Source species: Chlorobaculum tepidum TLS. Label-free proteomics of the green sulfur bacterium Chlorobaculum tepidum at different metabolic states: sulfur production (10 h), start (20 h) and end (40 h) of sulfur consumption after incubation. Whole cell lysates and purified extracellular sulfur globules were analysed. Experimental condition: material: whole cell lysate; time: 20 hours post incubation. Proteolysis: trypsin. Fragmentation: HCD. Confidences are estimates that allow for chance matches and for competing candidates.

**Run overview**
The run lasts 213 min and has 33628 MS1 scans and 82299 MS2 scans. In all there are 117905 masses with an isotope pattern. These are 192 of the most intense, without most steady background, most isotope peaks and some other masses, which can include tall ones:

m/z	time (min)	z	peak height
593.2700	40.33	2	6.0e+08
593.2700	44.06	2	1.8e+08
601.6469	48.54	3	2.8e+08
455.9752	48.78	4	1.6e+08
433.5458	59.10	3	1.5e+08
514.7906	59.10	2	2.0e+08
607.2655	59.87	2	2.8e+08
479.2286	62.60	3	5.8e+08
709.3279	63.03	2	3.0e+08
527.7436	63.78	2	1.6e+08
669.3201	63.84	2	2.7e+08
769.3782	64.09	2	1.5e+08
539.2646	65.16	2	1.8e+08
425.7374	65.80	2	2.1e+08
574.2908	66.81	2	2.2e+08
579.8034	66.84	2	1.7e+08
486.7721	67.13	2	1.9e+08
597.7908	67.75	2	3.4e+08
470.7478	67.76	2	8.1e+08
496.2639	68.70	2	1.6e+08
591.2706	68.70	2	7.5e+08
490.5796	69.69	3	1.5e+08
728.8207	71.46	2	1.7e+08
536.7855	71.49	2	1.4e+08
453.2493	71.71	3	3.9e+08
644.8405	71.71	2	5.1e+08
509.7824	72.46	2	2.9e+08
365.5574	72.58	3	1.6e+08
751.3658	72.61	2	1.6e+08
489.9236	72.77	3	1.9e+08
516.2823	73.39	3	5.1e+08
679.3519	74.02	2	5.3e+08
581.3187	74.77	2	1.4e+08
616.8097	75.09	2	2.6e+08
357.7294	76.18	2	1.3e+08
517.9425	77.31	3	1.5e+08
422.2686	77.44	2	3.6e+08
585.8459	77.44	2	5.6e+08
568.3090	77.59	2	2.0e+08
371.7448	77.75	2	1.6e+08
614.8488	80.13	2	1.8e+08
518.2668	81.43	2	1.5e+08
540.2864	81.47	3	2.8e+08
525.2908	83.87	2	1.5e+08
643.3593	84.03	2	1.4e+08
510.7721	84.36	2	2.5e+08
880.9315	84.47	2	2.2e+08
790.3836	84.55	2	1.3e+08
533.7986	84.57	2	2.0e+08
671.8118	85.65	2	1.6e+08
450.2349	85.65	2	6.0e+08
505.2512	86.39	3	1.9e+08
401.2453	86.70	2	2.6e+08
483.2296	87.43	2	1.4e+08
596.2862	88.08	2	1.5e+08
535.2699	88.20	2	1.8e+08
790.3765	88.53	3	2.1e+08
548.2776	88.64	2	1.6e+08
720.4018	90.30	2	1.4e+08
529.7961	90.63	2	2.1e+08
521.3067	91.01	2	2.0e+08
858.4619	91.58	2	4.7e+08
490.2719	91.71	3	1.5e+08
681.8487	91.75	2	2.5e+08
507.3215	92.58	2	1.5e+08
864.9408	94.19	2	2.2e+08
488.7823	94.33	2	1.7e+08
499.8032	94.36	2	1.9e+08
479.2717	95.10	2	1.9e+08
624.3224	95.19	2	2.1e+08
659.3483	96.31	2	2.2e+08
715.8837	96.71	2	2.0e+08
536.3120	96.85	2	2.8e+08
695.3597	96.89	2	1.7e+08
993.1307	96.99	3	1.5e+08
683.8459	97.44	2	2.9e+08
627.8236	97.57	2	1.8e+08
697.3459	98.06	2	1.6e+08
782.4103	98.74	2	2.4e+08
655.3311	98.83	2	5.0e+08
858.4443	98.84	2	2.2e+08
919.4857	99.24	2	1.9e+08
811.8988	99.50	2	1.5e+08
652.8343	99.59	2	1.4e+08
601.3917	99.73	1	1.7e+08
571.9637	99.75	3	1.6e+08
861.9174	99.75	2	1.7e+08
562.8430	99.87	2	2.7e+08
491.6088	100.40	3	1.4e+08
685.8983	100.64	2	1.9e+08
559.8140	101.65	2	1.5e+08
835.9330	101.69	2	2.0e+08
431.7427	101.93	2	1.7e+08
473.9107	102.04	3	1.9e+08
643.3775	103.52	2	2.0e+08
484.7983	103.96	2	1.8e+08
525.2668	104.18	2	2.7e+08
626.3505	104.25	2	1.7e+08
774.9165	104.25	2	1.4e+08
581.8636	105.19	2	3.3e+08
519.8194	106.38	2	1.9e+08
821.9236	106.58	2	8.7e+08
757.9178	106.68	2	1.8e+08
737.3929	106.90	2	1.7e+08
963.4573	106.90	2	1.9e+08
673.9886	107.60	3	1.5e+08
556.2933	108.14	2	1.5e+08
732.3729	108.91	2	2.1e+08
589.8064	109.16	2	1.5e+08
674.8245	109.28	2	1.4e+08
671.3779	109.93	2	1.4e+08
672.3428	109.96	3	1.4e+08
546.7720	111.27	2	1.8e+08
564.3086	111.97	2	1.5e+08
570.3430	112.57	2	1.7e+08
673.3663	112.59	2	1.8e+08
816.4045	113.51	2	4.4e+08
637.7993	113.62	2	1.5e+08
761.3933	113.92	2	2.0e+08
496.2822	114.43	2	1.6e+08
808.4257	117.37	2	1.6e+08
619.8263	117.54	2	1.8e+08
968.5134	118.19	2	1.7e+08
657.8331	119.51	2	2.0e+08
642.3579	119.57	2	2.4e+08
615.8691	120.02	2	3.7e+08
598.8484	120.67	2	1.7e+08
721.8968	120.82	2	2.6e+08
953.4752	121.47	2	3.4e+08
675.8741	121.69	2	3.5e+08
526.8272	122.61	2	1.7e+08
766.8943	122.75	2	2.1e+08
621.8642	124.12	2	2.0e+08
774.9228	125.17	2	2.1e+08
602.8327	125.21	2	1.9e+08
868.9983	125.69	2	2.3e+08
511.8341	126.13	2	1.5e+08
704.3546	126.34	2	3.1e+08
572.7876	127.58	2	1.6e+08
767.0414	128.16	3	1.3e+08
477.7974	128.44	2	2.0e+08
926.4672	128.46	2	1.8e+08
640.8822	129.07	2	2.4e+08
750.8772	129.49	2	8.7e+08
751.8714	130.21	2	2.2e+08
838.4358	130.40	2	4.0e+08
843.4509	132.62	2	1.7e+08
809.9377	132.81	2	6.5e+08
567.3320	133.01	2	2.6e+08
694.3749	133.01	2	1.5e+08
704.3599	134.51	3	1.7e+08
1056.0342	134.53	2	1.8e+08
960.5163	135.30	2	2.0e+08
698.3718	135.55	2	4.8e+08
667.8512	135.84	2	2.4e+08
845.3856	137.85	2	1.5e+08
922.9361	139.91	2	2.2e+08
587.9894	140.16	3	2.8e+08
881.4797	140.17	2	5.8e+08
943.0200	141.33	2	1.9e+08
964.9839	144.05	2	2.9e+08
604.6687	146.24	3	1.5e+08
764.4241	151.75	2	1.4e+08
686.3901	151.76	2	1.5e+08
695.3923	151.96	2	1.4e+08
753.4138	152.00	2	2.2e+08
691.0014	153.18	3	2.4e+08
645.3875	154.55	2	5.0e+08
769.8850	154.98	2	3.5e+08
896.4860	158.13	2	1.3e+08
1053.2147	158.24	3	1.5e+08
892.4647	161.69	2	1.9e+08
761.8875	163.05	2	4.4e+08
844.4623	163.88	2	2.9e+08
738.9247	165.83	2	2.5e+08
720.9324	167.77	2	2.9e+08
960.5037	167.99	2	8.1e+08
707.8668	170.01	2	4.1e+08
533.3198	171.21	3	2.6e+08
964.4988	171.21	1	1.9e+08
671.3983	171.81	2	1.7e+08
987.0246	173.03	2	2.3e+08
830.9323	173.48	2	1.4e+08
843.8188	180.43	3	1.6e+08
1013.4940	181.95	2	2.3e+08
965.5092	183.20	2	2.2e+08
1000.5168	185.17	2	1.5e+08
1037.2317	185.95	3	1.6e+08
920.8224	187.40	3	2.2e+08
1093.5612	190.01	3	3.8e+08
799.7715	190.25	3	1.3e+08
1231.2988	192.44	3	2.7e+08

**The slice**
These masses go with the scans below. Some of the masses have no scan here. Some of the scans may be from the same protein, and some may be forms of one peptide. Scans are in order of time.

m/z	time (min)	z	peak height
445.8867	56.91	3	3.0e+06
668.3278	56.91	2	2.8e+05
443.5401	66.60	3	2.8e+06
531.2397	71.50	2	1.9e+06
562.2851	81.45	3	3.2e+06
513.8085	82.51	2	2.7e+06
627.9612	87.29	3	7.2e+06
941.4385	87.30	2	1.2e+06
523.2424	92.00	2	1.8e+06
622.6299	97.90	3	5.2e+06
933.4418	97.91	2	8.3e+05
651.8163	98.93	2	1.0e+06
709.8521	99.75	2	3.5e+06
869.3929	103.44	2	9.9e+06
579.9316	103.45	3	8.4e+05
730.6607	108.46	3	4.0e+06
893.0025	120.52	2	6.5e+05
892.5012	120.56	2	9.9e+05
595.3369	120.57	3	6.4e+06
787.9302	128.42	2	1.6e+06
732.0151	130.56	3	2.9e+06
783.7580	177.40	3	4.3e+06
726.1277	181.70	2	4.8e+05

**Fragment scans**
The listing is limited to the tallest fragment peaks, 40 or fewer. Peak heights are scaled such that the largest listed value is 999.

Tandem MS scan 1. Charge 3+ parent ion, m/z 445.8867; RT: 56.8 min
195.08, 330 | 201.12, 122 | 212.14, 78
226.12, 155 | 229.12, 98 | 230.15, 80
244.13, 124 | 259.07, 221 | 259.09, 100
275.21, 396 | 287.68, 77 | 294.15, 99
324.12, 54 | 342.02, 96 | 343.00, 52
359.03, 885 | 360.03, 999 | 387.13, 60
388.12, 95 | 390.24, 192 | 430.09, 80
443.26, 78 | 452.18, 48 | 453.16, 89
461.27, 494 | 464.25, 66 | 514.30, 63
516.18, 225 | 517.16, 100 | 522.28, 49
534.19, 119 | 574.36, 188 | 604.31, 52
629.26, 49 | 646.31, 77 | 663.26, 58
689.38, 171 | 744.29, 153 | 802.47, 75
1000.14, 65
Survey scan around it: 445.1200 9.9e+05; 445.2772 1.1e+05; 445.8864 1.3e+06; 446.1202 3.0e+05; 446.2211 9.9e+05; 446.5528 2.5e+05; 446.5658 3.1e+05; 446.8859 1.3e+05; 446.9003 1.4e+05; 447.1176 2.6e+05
Explained peaks: 275.21 y2 +KK, 390.24 y3 +D, 461.27 y4 +A, 574.36 y5 +L, 287.68 y5++, 689.38 y6 +D, 534.19 b4, 443.26 y4-H2O, 259.07 b2-NH3, 387.13 b3-H2O, 388.12 b3-NH3, 516.18 b4-H2O, 517.16 b4-NH3, 629.26 b5-H2O, 744.29 b6-H2O, 201.12 int LD-CO, 229.12 int LD, 244.13 int DK, 259.09 int EE
Putative IDs:
1. QM(ox)EELDLADKK (0.99)

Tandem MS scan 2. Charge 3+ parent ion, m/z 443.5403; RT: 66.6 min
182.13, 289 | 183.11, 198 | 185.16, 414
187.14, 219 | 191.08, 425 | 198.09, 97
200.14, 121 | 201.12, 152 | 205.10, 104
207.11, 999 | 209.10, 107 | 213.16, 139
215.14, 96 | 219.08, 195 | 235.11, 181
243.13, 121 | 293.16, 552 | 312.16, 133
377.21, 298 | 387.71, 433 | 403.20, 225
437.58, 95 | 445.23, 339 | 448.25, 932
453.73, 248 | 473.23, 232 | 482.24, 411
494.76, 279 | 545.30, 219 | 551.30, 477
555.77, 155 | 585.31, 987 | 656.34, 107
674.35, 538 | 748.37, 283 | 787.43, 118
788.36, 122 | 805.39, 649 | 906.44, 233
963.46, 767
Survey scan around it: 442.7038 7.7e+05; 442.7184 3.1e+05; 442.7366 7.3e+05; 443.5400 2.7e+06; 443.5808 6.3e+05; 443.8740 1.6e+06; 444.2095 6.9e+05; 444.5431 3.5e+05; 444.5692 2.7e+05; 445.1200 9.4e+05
Explained peaks: 377.21 y3 +TTR, 448.25 y4 +A, 585.31 y5 +H, 293.16 y5++, 748.37 y6 +Y, 805.39 y7 +G, 403.20 y7++, 906.44 y8 +T, 453.73 y8++, 963.46 y9 +G, 482.24 y9++, 555.77 y10++ +F, 219.08 b2 +MS, 473.23 y9-H2O++, 191.08 a2, 205.10 int FG, 207.11 int SF-CO, 209.10 int HA, 235.11 int SF
Putative IDs:
1. MSFGTGYHATTR (0.99)

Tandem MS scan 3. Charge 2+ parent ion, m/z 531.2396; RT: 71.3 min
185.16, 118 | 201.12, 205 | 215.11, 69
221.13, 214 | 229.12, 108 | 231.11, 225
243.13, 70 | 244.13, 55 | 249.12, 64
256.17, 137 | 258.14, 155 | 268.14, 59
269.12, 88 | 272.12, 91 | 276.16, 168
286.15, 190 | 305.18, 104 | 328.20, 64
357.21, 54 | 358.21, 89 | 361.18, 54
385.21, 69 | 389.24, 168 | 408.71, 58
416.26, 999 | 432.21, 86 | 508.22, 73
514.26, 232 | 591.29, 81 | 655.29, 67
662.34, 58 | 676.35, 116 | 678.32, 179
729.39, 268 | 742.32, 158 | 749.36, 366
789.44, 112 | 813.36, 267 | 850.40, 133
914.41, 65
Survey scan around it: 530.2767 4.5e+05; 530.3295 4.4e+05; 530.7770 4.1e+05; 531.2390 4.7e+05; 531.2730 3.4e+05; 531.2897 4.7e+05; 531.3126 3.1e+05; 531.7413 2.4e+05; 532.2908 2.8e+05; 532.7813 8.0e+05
Explained peaks: 361.18 y3 +ADR, 508.22 y4 +M(ox), 655.29 y5 +F, 742.32 y6 +S, 813.36 y7 +A, 914.41 y8 +T, 249.12 b2 +FT, 591.29 y5-CH4SO, 678.32 y6-CH4SO, 749.36 y7-CH4SO, 850.40 y8-CH4SO, 231.11 b2-H2O, 221.13 a2
Putative IDs:
1. FTASFM(ox)ADR (0.99)

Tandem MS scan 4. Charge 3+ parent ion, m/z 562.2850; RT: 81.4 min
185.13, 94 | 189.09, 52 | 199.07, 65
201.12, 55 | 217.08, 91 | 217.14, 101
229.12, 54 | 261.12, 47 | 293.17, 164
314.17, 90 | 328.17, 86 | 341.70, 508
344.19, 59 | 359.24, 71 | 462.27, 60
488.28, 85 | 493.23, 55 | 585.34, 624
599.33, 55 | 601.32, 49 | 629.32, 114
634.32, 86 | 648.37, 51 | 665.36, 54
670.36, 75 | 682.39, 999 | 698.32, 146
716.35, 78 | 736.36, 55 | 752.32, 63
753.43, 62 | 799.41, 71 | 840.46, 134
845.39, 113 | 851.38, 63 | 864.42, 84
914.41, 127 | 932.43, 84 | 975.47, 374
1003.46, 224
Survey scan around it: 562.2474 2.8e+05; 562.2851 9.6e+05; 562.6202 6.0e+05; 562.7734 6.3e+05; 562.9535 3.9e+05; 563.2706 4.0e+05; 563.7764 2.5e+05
Explained peaks: 359.24 y3 +LAR, 488.28 y4 +E, 585.34 y5 +P, 293.17 y5++, 682.39 y6 +P, 341.70 y6++, 753.43 y7 +A, 840.46 y8 +S, 328.17 b3 +GNR, 629.32 b6 +PGF, 716.35 b7 +S, 845.39 b8 +E, 932.43 b9 +S, 1003.46 b10 +A, 665.36 y6-NH3, 914.41 b9-H2O, 493.23 b10-H2O++, 601.32 a6, 975.47 a10, 185.13 int LA, 189.09 int SE-CO, 199.07 int SE-H2O, 217.08 int SE, 314.17 int ELA
Putative IDs:
1. GNRPGFSESAPPELAR (0.99)

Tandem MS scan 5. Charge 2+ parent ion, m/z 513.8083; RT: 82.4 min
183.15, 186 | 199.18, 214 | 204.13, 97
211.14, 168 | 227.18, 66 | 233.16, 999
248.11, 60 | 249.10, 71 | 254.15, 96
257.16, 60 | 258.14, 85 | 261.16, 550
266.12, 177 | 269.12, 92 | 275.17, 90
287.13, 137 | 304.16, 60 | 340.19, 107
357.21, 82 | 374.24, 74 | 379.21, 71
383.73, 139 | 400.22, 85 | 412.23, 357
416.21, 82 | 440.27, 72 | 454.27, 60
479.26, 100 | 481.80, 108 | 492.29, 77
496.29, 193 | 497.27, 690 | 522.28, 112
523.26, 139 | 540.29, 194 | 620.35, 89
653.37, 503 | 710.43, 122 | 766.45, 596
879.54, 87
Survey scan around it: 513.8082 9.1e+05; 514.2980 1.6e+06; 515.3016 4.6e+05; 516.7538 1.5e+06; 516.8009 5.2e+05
Explained peaks: 275.17 y2 +QK, 412.23 y3 +H, 540.29 y4 +Q, 653.37 y5 +I, 766.45 y6 +I, 383.73 y6++, 879.54 y7 +L, 440.27 y7++, 261.16 b2 +FL, 374.24 b3 +I, 257.16 y2-H2O, 258.14 y2-NH3, 522.28 y4-H2O, 523.26 y4-NH3, 233.16 a2, 199.18 int LI-CO, 227.18 int LI, 266.12 int QH, 379.21 int IQH, 492.29 int IIQH
Putative IDs:
1. FLIIQHQK (0.99)

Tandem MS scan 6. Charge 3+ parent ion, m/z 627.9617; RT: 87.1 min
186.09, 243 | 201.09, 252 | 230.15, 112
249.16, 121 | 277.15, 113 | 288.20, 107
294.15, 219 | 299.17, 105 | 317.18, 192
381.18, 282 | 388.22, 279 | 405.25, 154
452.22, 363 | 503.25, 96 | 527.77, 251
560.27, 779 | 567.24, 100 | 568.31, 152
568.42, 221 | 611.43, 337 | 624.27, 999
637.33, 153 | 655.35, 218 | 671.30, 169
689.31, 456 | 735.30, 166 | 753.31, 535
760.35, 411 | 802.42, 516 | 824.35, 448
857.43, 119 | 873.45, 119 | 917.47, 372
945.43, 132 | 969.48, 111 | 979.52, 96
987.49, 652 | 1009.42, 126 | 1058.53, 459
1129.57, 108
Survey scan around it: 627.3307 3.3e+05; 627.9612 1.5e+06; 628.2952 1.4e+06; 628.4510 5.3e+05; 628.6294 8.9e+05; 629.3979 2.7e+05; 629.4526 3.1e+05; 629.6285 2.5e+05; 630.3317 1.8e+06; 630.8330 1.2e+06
Explained peaks: 294.15 y2 +M(ox)K, 381.18 y3 +S, 452.22 y4 +A, 567.24 y5 +D, 624.27 y6 +G, 753.31 y7 +E, 824.35 y8 +A, 1009.42 y11 +GGA, 405.25 b3 +KYI, 568.31 b4 +Y, 655.35 b5 +S, 802.42 b6 +F, 873.45 b7 +A, 987.49 b9 +GG, 1058.53 b10 +A, 1129.57 b11 +A, 230.15 y2-CH4SO, 317.18 y3-CH4SO, 503.25 y5-CH4SO, 560.27 y6-CH4SO, 689.31 y7-CH4SO, 735.30 y7-H2O, 760.35 y8-CH4SO, 945.43 y11-CH4SO, 388.22 b3-NH3, 637.33 b5-H2O, 969.48 b9-H2O, 186.09 int AGG, 201.09 int AE, 249.16 int YI-CO, 277.15 int YI
Putative IDs:
1. KYIYSFAGGAAEGDASM(ox)K (0.99)

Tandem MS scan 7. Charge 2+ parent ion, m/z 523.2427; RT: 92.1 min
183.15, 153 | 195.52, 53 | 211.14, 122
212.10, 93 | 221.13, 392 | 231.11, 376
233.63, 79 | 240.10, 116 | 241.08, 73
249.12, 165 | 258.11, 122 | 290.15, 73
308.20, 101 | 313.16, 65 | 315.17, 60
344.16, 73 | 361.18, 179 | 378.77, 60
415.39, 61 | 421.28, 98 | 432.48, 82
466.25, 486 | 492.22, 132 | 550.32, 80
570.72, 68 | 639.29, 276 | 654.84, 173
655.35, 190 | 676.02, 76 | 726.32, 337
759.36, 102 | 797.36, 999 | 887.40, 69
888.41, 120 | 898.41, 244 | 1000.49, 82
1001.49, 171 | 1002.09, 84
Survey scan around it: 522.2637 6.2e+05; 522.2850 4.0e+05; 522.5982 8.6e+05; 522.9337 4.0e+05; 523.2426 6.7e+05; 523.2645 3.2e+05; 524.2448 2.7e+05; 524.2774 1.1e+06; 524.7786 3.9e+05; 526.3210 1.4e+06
Compared with scan 3, this peptide measures about 15.99 Da lighter. Shared peaks include that scan's b2 and y3. Moved by the same mass: that scan's y4 to 492.22, y5 to 639.29, y6 to 726.32, y7 to 797.36, y8 to 898.41.
Explained peaks: 290.15 y2 +DR, 361.18 y3 +A, 492.22 y4 +M, 639.29 y5 +F, 726.32 y6 +S, 797.36 y7 +A, 898.41 y8 +T, 249.12 b2 +FT, 344.16 y3-NH3, 231.11 b2-H2O, 221.13 a2
Putative IDs:
1. FTASFMADR (0.99)

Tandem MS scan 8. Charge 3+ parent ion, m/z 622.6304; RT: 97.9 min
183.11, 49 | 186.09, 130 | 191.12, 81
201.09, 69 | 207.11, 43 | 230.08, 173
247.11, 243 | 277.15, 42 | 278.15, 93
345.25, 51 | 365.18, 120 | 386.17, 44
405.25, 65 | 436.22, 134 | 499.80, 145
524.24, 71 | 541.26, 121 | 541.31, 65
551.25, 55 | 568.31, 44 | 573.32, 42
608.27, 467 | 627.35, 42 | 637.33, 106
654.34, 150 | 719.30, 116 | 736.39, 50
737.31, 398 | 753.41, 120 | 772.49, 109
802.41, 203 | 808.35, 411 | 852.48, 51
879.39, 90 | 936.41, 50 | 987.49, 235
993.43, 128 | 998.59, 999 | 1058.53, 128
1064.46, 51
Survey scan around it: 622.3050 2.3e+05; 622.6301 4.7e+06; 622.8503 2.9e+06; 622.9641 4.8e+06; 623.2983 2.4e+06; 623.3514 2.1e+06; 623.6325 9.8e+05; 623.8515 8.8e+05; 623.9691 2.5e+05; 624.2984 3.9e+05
Against scan 6, this peptide measures about 15.99 Da lighter. The peaks in common include scan 6's b3, b4, b6, b9 and b10. Moved by the same mass: that scan's y2 to 278.15, y3 to 365.18, y4 to 436.22, y5 to 551.25, y6 to 608.27.
Explained peaks: 278.15 y2 +MK, 365.18 y3 +S, 436.22 y4 +A, 551.25 y5 +D, 608.27 y6 +G, 737.31 y7 +E, 808.35 y8 +A, 879.39 y9 +A, 936.41 y10 +G, 993.43 y11 +G, 1064.46 y12 +A, 405.25 b3 +KYI, 568.31 b4 +Y, 802.41 b6 +SF, 987.49 b9 +AGG, 1058.53 b10 +A, 719.30 y7-H2O, 637.33 b5-H2O, 186.09 int AGG, 201.09 int AE, 277.15 int YI
Putative IDs:
1. KYIYSFAGGAAEGDASMK (0.99)

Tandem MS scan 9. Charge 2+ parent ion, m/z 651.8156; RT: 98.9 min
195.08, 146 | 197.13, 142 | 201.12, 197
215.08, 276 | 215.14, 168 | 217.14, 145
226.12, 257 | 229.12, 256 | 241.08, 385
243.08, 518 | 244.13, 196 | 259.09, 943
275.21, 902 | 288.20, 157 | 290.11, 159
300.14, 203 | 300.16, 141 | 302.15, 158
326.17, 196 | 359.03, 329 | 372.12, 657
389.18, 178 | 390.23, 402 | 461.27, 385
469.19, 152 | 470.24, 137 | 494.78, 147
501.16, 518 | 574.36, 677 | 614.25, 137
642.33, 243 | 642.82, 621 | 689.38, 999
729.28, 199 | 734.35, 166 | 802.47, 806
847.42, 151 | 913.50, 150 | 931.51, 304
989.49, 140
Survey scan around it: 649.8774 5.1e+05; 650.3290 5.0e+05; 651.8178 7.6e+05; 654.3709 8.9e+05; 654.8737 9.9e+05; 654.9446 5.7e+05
Relative to scan 1, this peptide measures about 33.02 Da lighter. The peaks in common include scan 1's y2, y3, y4, y5 and y6. Shifted by that mass: scan 1's b4 to 501.16.
Explained peaks: 275.21 y2 +KK, 390.23 y3 +D, 461.27 y4 +A, 574.36 y5 +L, 689.38 y6 +D, 802.47 y7 +L, 931.51 y8 +E, 243.08 b2 +(pyro)-QM, 372.12 b3 +E, 501.16 b4 +E, 614.25 b5 +L, 729.28 b6 +D, 913.50 y8-H2O, 215.08 a2, 201.12 int LD-CO, 229.12 int LD, 241.08 int EE-H2O, 244.13 int DK, 259.09 int EE, 300.16 int DLA
Putative IDs:
1. (pyro)-QMEELDLADKK (0.99)

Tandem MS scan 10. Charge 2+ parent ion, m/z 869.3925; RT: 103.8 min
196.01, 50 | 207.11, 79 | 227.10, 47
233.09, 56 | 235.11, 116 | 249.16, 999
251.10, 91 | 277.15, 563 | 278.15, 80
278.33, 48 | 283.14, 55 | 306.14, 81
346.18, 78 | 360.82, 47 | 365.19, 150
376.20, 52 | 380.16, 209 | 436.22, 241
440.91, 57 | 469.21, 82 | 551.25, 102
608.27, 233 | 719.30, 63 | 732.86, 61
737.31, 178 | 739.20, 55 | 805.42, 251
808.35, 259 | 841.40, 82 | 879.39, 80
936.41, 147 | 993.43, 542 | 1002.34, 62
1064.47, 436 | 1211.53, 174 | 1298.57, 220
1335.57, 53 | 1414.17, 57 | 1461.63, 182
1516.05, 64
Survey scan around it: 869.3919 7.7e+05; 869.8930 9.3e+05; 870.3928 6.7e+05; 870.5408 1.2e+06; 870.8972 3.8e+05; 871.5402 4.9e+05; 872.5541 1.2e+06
Compared with scan 8, the neutral mass is about 128.10 Da lighter. Recurring here: scan 8's y5, y6, y7, y8, y9, y10, y11 and y12. Shifted by that mass: scan 8's b3 to 277.15 (b2 here).
Explained peaks: 278.15 y2 +MK, 365.19 y3 +S, 436.22 y4 +A, 551.25 y5 +D, 608.27 y6 +G, 737.31 y7 +E, 808.35 y8 +A, 879.39 y9 +A, 936.41 y10 +G, 993.43 y11 +G, 1064.47 y12 +A, 1211.53 y13 +F, 1298.57 y14 +S, 1461.63 y15 +Y, 277.15 b2 +YI, 719.30 y7-H2O, 249.16 a2, 207.11 int SF-CO, 233.09 int YS-H2O, 235.11 int SF, 251.10 int YS, 306.14 int SFA, 469.21 int YSFA
Putative IDs:
1. YIYSFAGGAAEGDASMK (0.99)

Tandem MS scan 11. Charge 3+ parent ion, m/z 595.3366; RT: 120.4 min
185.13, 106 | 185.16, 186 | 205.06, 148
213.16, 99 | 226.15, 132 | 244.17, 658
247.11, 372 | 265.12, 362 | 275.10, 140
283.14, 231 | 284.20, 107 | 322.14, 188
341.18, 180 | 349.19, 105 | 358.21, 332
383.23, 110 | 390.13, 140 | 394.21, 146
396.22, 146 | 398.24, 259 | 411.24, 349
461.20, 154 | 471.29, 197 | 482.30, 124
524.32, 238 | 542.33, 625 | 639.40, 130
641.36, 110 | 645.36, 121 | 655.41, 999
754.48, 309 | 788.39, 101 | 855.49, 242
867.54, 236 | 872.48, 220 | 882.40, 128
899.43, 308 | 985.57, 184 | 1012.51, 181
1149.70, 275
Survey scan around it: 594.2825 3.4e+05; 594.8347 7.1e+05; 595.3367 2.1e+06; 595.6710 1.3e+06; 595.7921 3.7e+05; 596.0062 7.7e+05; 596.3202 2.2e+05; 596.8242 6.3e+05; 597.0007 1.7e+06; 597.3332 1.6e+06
Explained peaks: 244.17 y2 +PK, 358.21 y3 +N, 471.29 y4 +I, 542.33 y5 +A, 655.41 y6 +I, 754.48 y7 +V, 1149.70 y11, 639.40 y12++ +K, 226.15 y2-H2O, 341.18 y3-NH3, 275.10 b2-H2O, 390.13 b3-H2O, 899.43 b8-H2O, 1012.51 b9-H2O, 265.12 a2, 185.13 int IA, 185.16 int IV-CO, 213.16 int IV, 283.14 int PGQ, 284.20 int VIA, 396.22 int PGQI, 398.24 int GQIV, 411.24 int KPGQ
Putative IDs:
1. EYDVKPGQIVIAINPK (0.99)

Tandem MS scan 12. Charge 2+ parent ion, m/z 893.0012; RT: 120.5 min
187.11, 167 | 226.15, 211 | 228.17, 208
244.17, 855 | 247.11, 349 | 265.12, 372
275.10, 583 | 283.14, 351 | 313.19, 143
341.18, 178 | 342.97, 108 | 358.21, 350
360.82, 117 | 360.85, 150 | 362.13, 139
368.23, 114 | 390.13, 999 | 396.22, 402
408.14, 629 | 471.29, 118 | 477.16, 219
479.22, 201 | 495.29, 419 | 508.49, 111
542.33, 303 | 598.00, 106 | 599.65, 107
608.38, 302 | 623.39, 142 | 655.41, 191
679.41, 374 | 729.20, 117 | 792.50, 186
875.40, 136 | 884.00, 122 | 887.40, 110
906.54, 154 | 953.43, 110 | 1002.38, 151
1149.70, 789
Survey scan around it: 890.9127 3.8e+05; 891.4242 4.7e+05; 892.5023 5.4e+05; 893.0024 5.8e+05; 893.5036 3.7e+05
Explained peaks: 244.17 y2 +PK, 358.21 y3 +N, 471.29 y4 +I, 542.33 y5 +A, 655.41 y6 +I, 1149.70 y11, 408.14 b3 +EYD, 226.15 y2-H2O, 341.18 y3-NH3, 275.10 b2-H2O, 390.13 b3-H2O, 265.12 a2, 228.17 int VK, 283.14 int PGQ, 396.22 int PGQI, 495.29 int PGQIV, 608.38 int PGQIVI
Putative IDs:
1. EYDVKPGQIVIAINPK picked at isotope +1 (0.90)

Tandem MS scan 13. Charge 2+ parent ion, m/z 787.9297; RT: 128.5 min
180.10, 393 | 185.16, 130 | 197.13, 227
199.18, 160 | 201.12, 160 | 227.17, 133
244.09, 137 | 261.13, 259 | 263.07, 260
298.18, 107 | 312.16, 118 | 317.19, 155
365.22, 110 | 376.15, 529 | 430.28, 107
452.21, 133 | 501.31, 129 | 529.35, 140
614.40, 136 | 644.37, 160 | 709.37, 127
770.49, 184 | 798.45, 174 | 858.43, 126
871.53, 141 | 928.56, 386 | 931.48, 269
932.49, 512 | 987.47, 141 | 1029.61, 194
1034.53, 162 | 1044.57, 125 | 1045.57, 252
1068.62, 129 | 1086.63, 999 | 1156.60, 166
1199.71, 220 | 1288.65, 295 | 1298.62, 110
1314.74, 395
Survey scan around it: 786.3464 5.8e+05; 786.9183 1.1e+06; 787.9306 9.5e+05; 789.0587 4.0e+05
Explained peaks: 317.19 y3 +AAR, 430.28 y4 +I, 501.31 y5 +A, 614.40 y6 +L, 770.49 y8 +GV, 871.53 y9 +T, 928.56 y10 +G, 1029.61 y11 +T, 1086.63 y12 +G, 1199.71 y13 +I, 1314.74 y14 +D, 261.13 b2 +IM(ox), 376.15 b3 +D, 1068.62 y12-H2O, 197.13 b2-CH4SO, 312.16 b3-CH4SO, 263.07 int M(ox)D
Putative IDs:
1. IM(ox)DIGTGTGVLAIAAR (0.99)
Likely also present: TALDQITADDILQR, charge 2, m/z 786.92; its peaks: 529.35 y4, 644.37 y5, 931.48 y8, 1044.57 y9

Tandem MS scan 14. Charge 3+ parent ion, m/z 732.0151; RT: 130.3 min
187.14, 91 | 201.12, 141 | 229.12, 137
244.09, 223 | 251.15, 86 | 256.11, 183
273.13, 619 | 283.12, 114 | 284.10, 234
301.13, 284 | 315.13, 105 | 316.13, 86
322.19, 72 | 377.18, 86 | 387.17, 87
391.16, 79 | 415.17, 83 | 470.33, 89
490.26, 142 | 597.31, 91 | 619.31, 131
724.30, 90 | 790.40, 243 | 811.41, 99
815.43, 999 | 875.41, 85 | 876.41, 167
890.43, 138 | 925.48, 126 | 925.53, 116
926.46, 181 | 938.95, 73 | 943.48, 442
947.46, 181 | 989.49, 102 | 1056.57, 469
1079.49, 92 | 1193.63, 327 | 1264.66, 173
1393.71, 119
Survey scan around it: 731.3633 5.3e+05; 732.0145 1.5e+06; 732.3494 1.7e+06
Explained peaks: 377.18 y3 +SDR, 490.26 y4 +I, 619.31 y5 +E, 815.43 y7 +PV, 943.48 y8 +Q, 1056.57 y9 +L, 1193.63 y10 +H, 597.31 y10++, 1264.66 y11 +A, 1393.71 y12 +E, 790.40 y13++ +W, 890.43 y15++ +AE, 947.46 y16++ +N, 301.13 b2 +NW, 415.17 b3 +N, 925.48 y8-H2O, 926.46 y8-NH3, 938.95 y16-NH3++, 283.12 b2-H2O, 284.10 b2-NH3, 273.13 a2, 201.12 int IS, 229.12 int VE, 251.15 int HL, 315.13 int NAE, 316.13 int EW, 322.19 int AHL, 387.17 int AEW
Putative IDs:
1. NWNAEWEAHLQPVEISDR (0.99)

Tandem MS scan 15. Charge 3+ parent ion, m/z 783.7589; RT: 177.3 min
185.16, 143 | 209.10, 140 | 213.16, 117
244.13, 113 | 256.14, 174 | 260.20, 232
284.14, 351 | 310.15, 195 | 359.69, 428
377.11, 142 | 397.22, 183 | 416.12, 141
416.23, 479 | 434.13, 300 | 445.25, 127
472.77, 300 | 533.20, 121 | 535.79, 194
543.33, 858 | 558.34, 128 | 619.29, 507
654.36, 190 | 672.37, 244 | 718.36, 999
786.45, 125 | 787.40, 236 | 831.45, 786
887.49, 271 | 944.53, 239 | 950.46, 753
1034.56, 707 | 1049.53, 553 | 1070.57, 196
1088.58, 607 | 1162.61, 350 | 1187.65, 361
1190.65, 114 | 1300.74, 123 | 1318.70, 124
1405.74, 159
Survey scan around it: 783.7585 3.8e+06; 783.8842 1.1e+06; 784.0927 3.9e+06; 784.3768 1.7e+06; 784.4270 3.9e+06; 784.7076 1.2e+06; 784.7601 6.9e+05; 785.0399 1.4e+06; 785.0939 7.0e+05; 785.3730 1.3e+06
Explained peaks: 260.20 y2 +LK, 543.33 y4 +PW, 672.37 y5 +E, 787.40 y6 +D, 950.46 y7 +Y, 1049.53 y8 +V, 1162.61 y9 +L, 1318.70 y11 +GV, 1405.74 y12 +S, 209.10 b2 +HA, 619.29 b6, 310.15 b6++, 718.36 b7 +V, 359.69 b7++, 831.45 b8 +L, 416.23 b8++, 944.53 b9 +L, 472.77 b9++, 1088.58 b11 +SG, 1187.65 b12 +V, 1300.74 b13 +L, 654.36 y5-H2O, 1070.57 b11-H2O, 535.79 b11-H2O++, 185.16 int VL-CO, 213.16 int VL, 244.13 int SGV, 256.14 int PW-CO, 284.14 int PW, 397.22 int PWL
Putative IDs:
1. HAPNAQVLLSGVLVYDEPWLK (0.99)

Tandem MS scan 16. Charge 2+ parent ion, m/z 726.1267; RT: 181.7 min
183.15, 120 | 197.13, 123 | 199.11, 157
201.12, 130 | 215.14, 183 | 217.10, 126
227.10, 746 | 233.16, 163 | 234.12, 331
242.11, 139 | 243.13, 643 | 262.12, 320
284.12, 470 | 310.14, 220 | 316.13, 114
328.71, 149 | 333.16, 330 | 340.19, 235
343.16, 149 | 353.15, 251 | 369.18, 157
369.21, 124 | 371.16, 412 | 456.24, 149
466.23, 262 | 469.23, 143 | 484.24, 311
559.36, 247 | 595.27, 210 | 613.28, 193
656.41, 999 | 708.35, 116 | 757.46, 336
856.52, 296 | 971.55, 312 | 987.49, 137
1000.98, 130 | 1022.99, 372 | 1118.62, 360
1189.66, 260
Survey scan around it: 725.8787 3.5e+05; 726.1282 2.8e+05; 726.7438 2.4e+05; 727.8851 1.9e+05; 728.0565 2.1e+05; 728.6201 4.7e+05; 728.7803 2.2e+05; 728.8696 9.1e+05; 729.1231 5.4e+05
Explained peaks: none made
Putative IDs: no confident match

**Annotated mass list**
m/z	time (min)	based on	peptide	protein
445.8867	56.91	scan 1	QM(ox)EELDLADKK	prmA
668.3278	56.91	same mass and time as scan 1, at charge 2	QM(ox)EELDLADKK	prmA
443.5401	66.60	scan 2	MSFGTGYHATTR	prmA
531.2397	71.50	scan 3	FTASFM(ox)ADR	prmA
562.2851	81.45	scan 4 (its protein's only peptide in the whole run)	GNRPGFSESAPPELAR	dtd (rests on one peptide)
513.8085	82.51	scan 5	FLIIQHQK	prmA
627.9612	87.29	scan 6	KYIYSFAGGAAEGDASM(ox)K	ppd
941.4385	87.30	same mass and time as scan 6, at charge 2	KYIYSFAGGAAEGDASM(ox)K	ppd
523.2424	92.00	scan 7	FTASFMADR	prmA
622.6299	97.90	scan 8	KYIYSFAGGAAEGDASMK	ppd
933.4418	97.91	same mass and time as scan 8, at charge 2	KYIYSFAGGAAEGDASMK	ppd
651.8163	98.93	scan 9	(pyro)-QMEELDLADKK	prmA
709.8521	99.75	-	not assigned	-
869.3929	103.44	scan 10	YIYSFAGGAAEGDASMK	ppd
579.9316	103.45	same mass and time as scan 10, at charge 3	YIYSFAGGAAEGDASMK	ppd
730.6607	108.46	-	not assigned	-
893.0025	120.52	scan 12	EYDVKPGQIVIAINPK picked at isotope +1	prmA
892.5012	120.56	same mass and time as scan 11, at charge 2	EYDVKPGQIVIAINPK	prmA
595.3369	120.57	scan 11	EYDVKPGQIVIAINPK	prmA
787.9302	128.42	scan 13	IM(ox)DIGTGTGVLAIAAR	prmA
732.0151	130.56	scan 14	NWNAEWEAHLQPVEISDR	prmA
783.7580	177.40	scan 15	HAPNAQVLLSGVLVYDEPWLK	prmA
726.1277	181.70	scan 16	not assigned	-

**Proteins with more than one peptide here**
- Scans 1, 2, 3, 5, 7, 9, 11, 12, 13, 14 and 15: 8 peptides of Ribosomal protein L11 methyltransferase (prmA, Q8KG70). These scans cover residues 74-136, 141-167 and 241-261 of its 289 residues.
- Scans 6, 8 and 10: 2 peptides of Pyruvate, phosphate dikinase (ppd, Q8KBV0). These scans cover residues 15-32 of its 915 residues.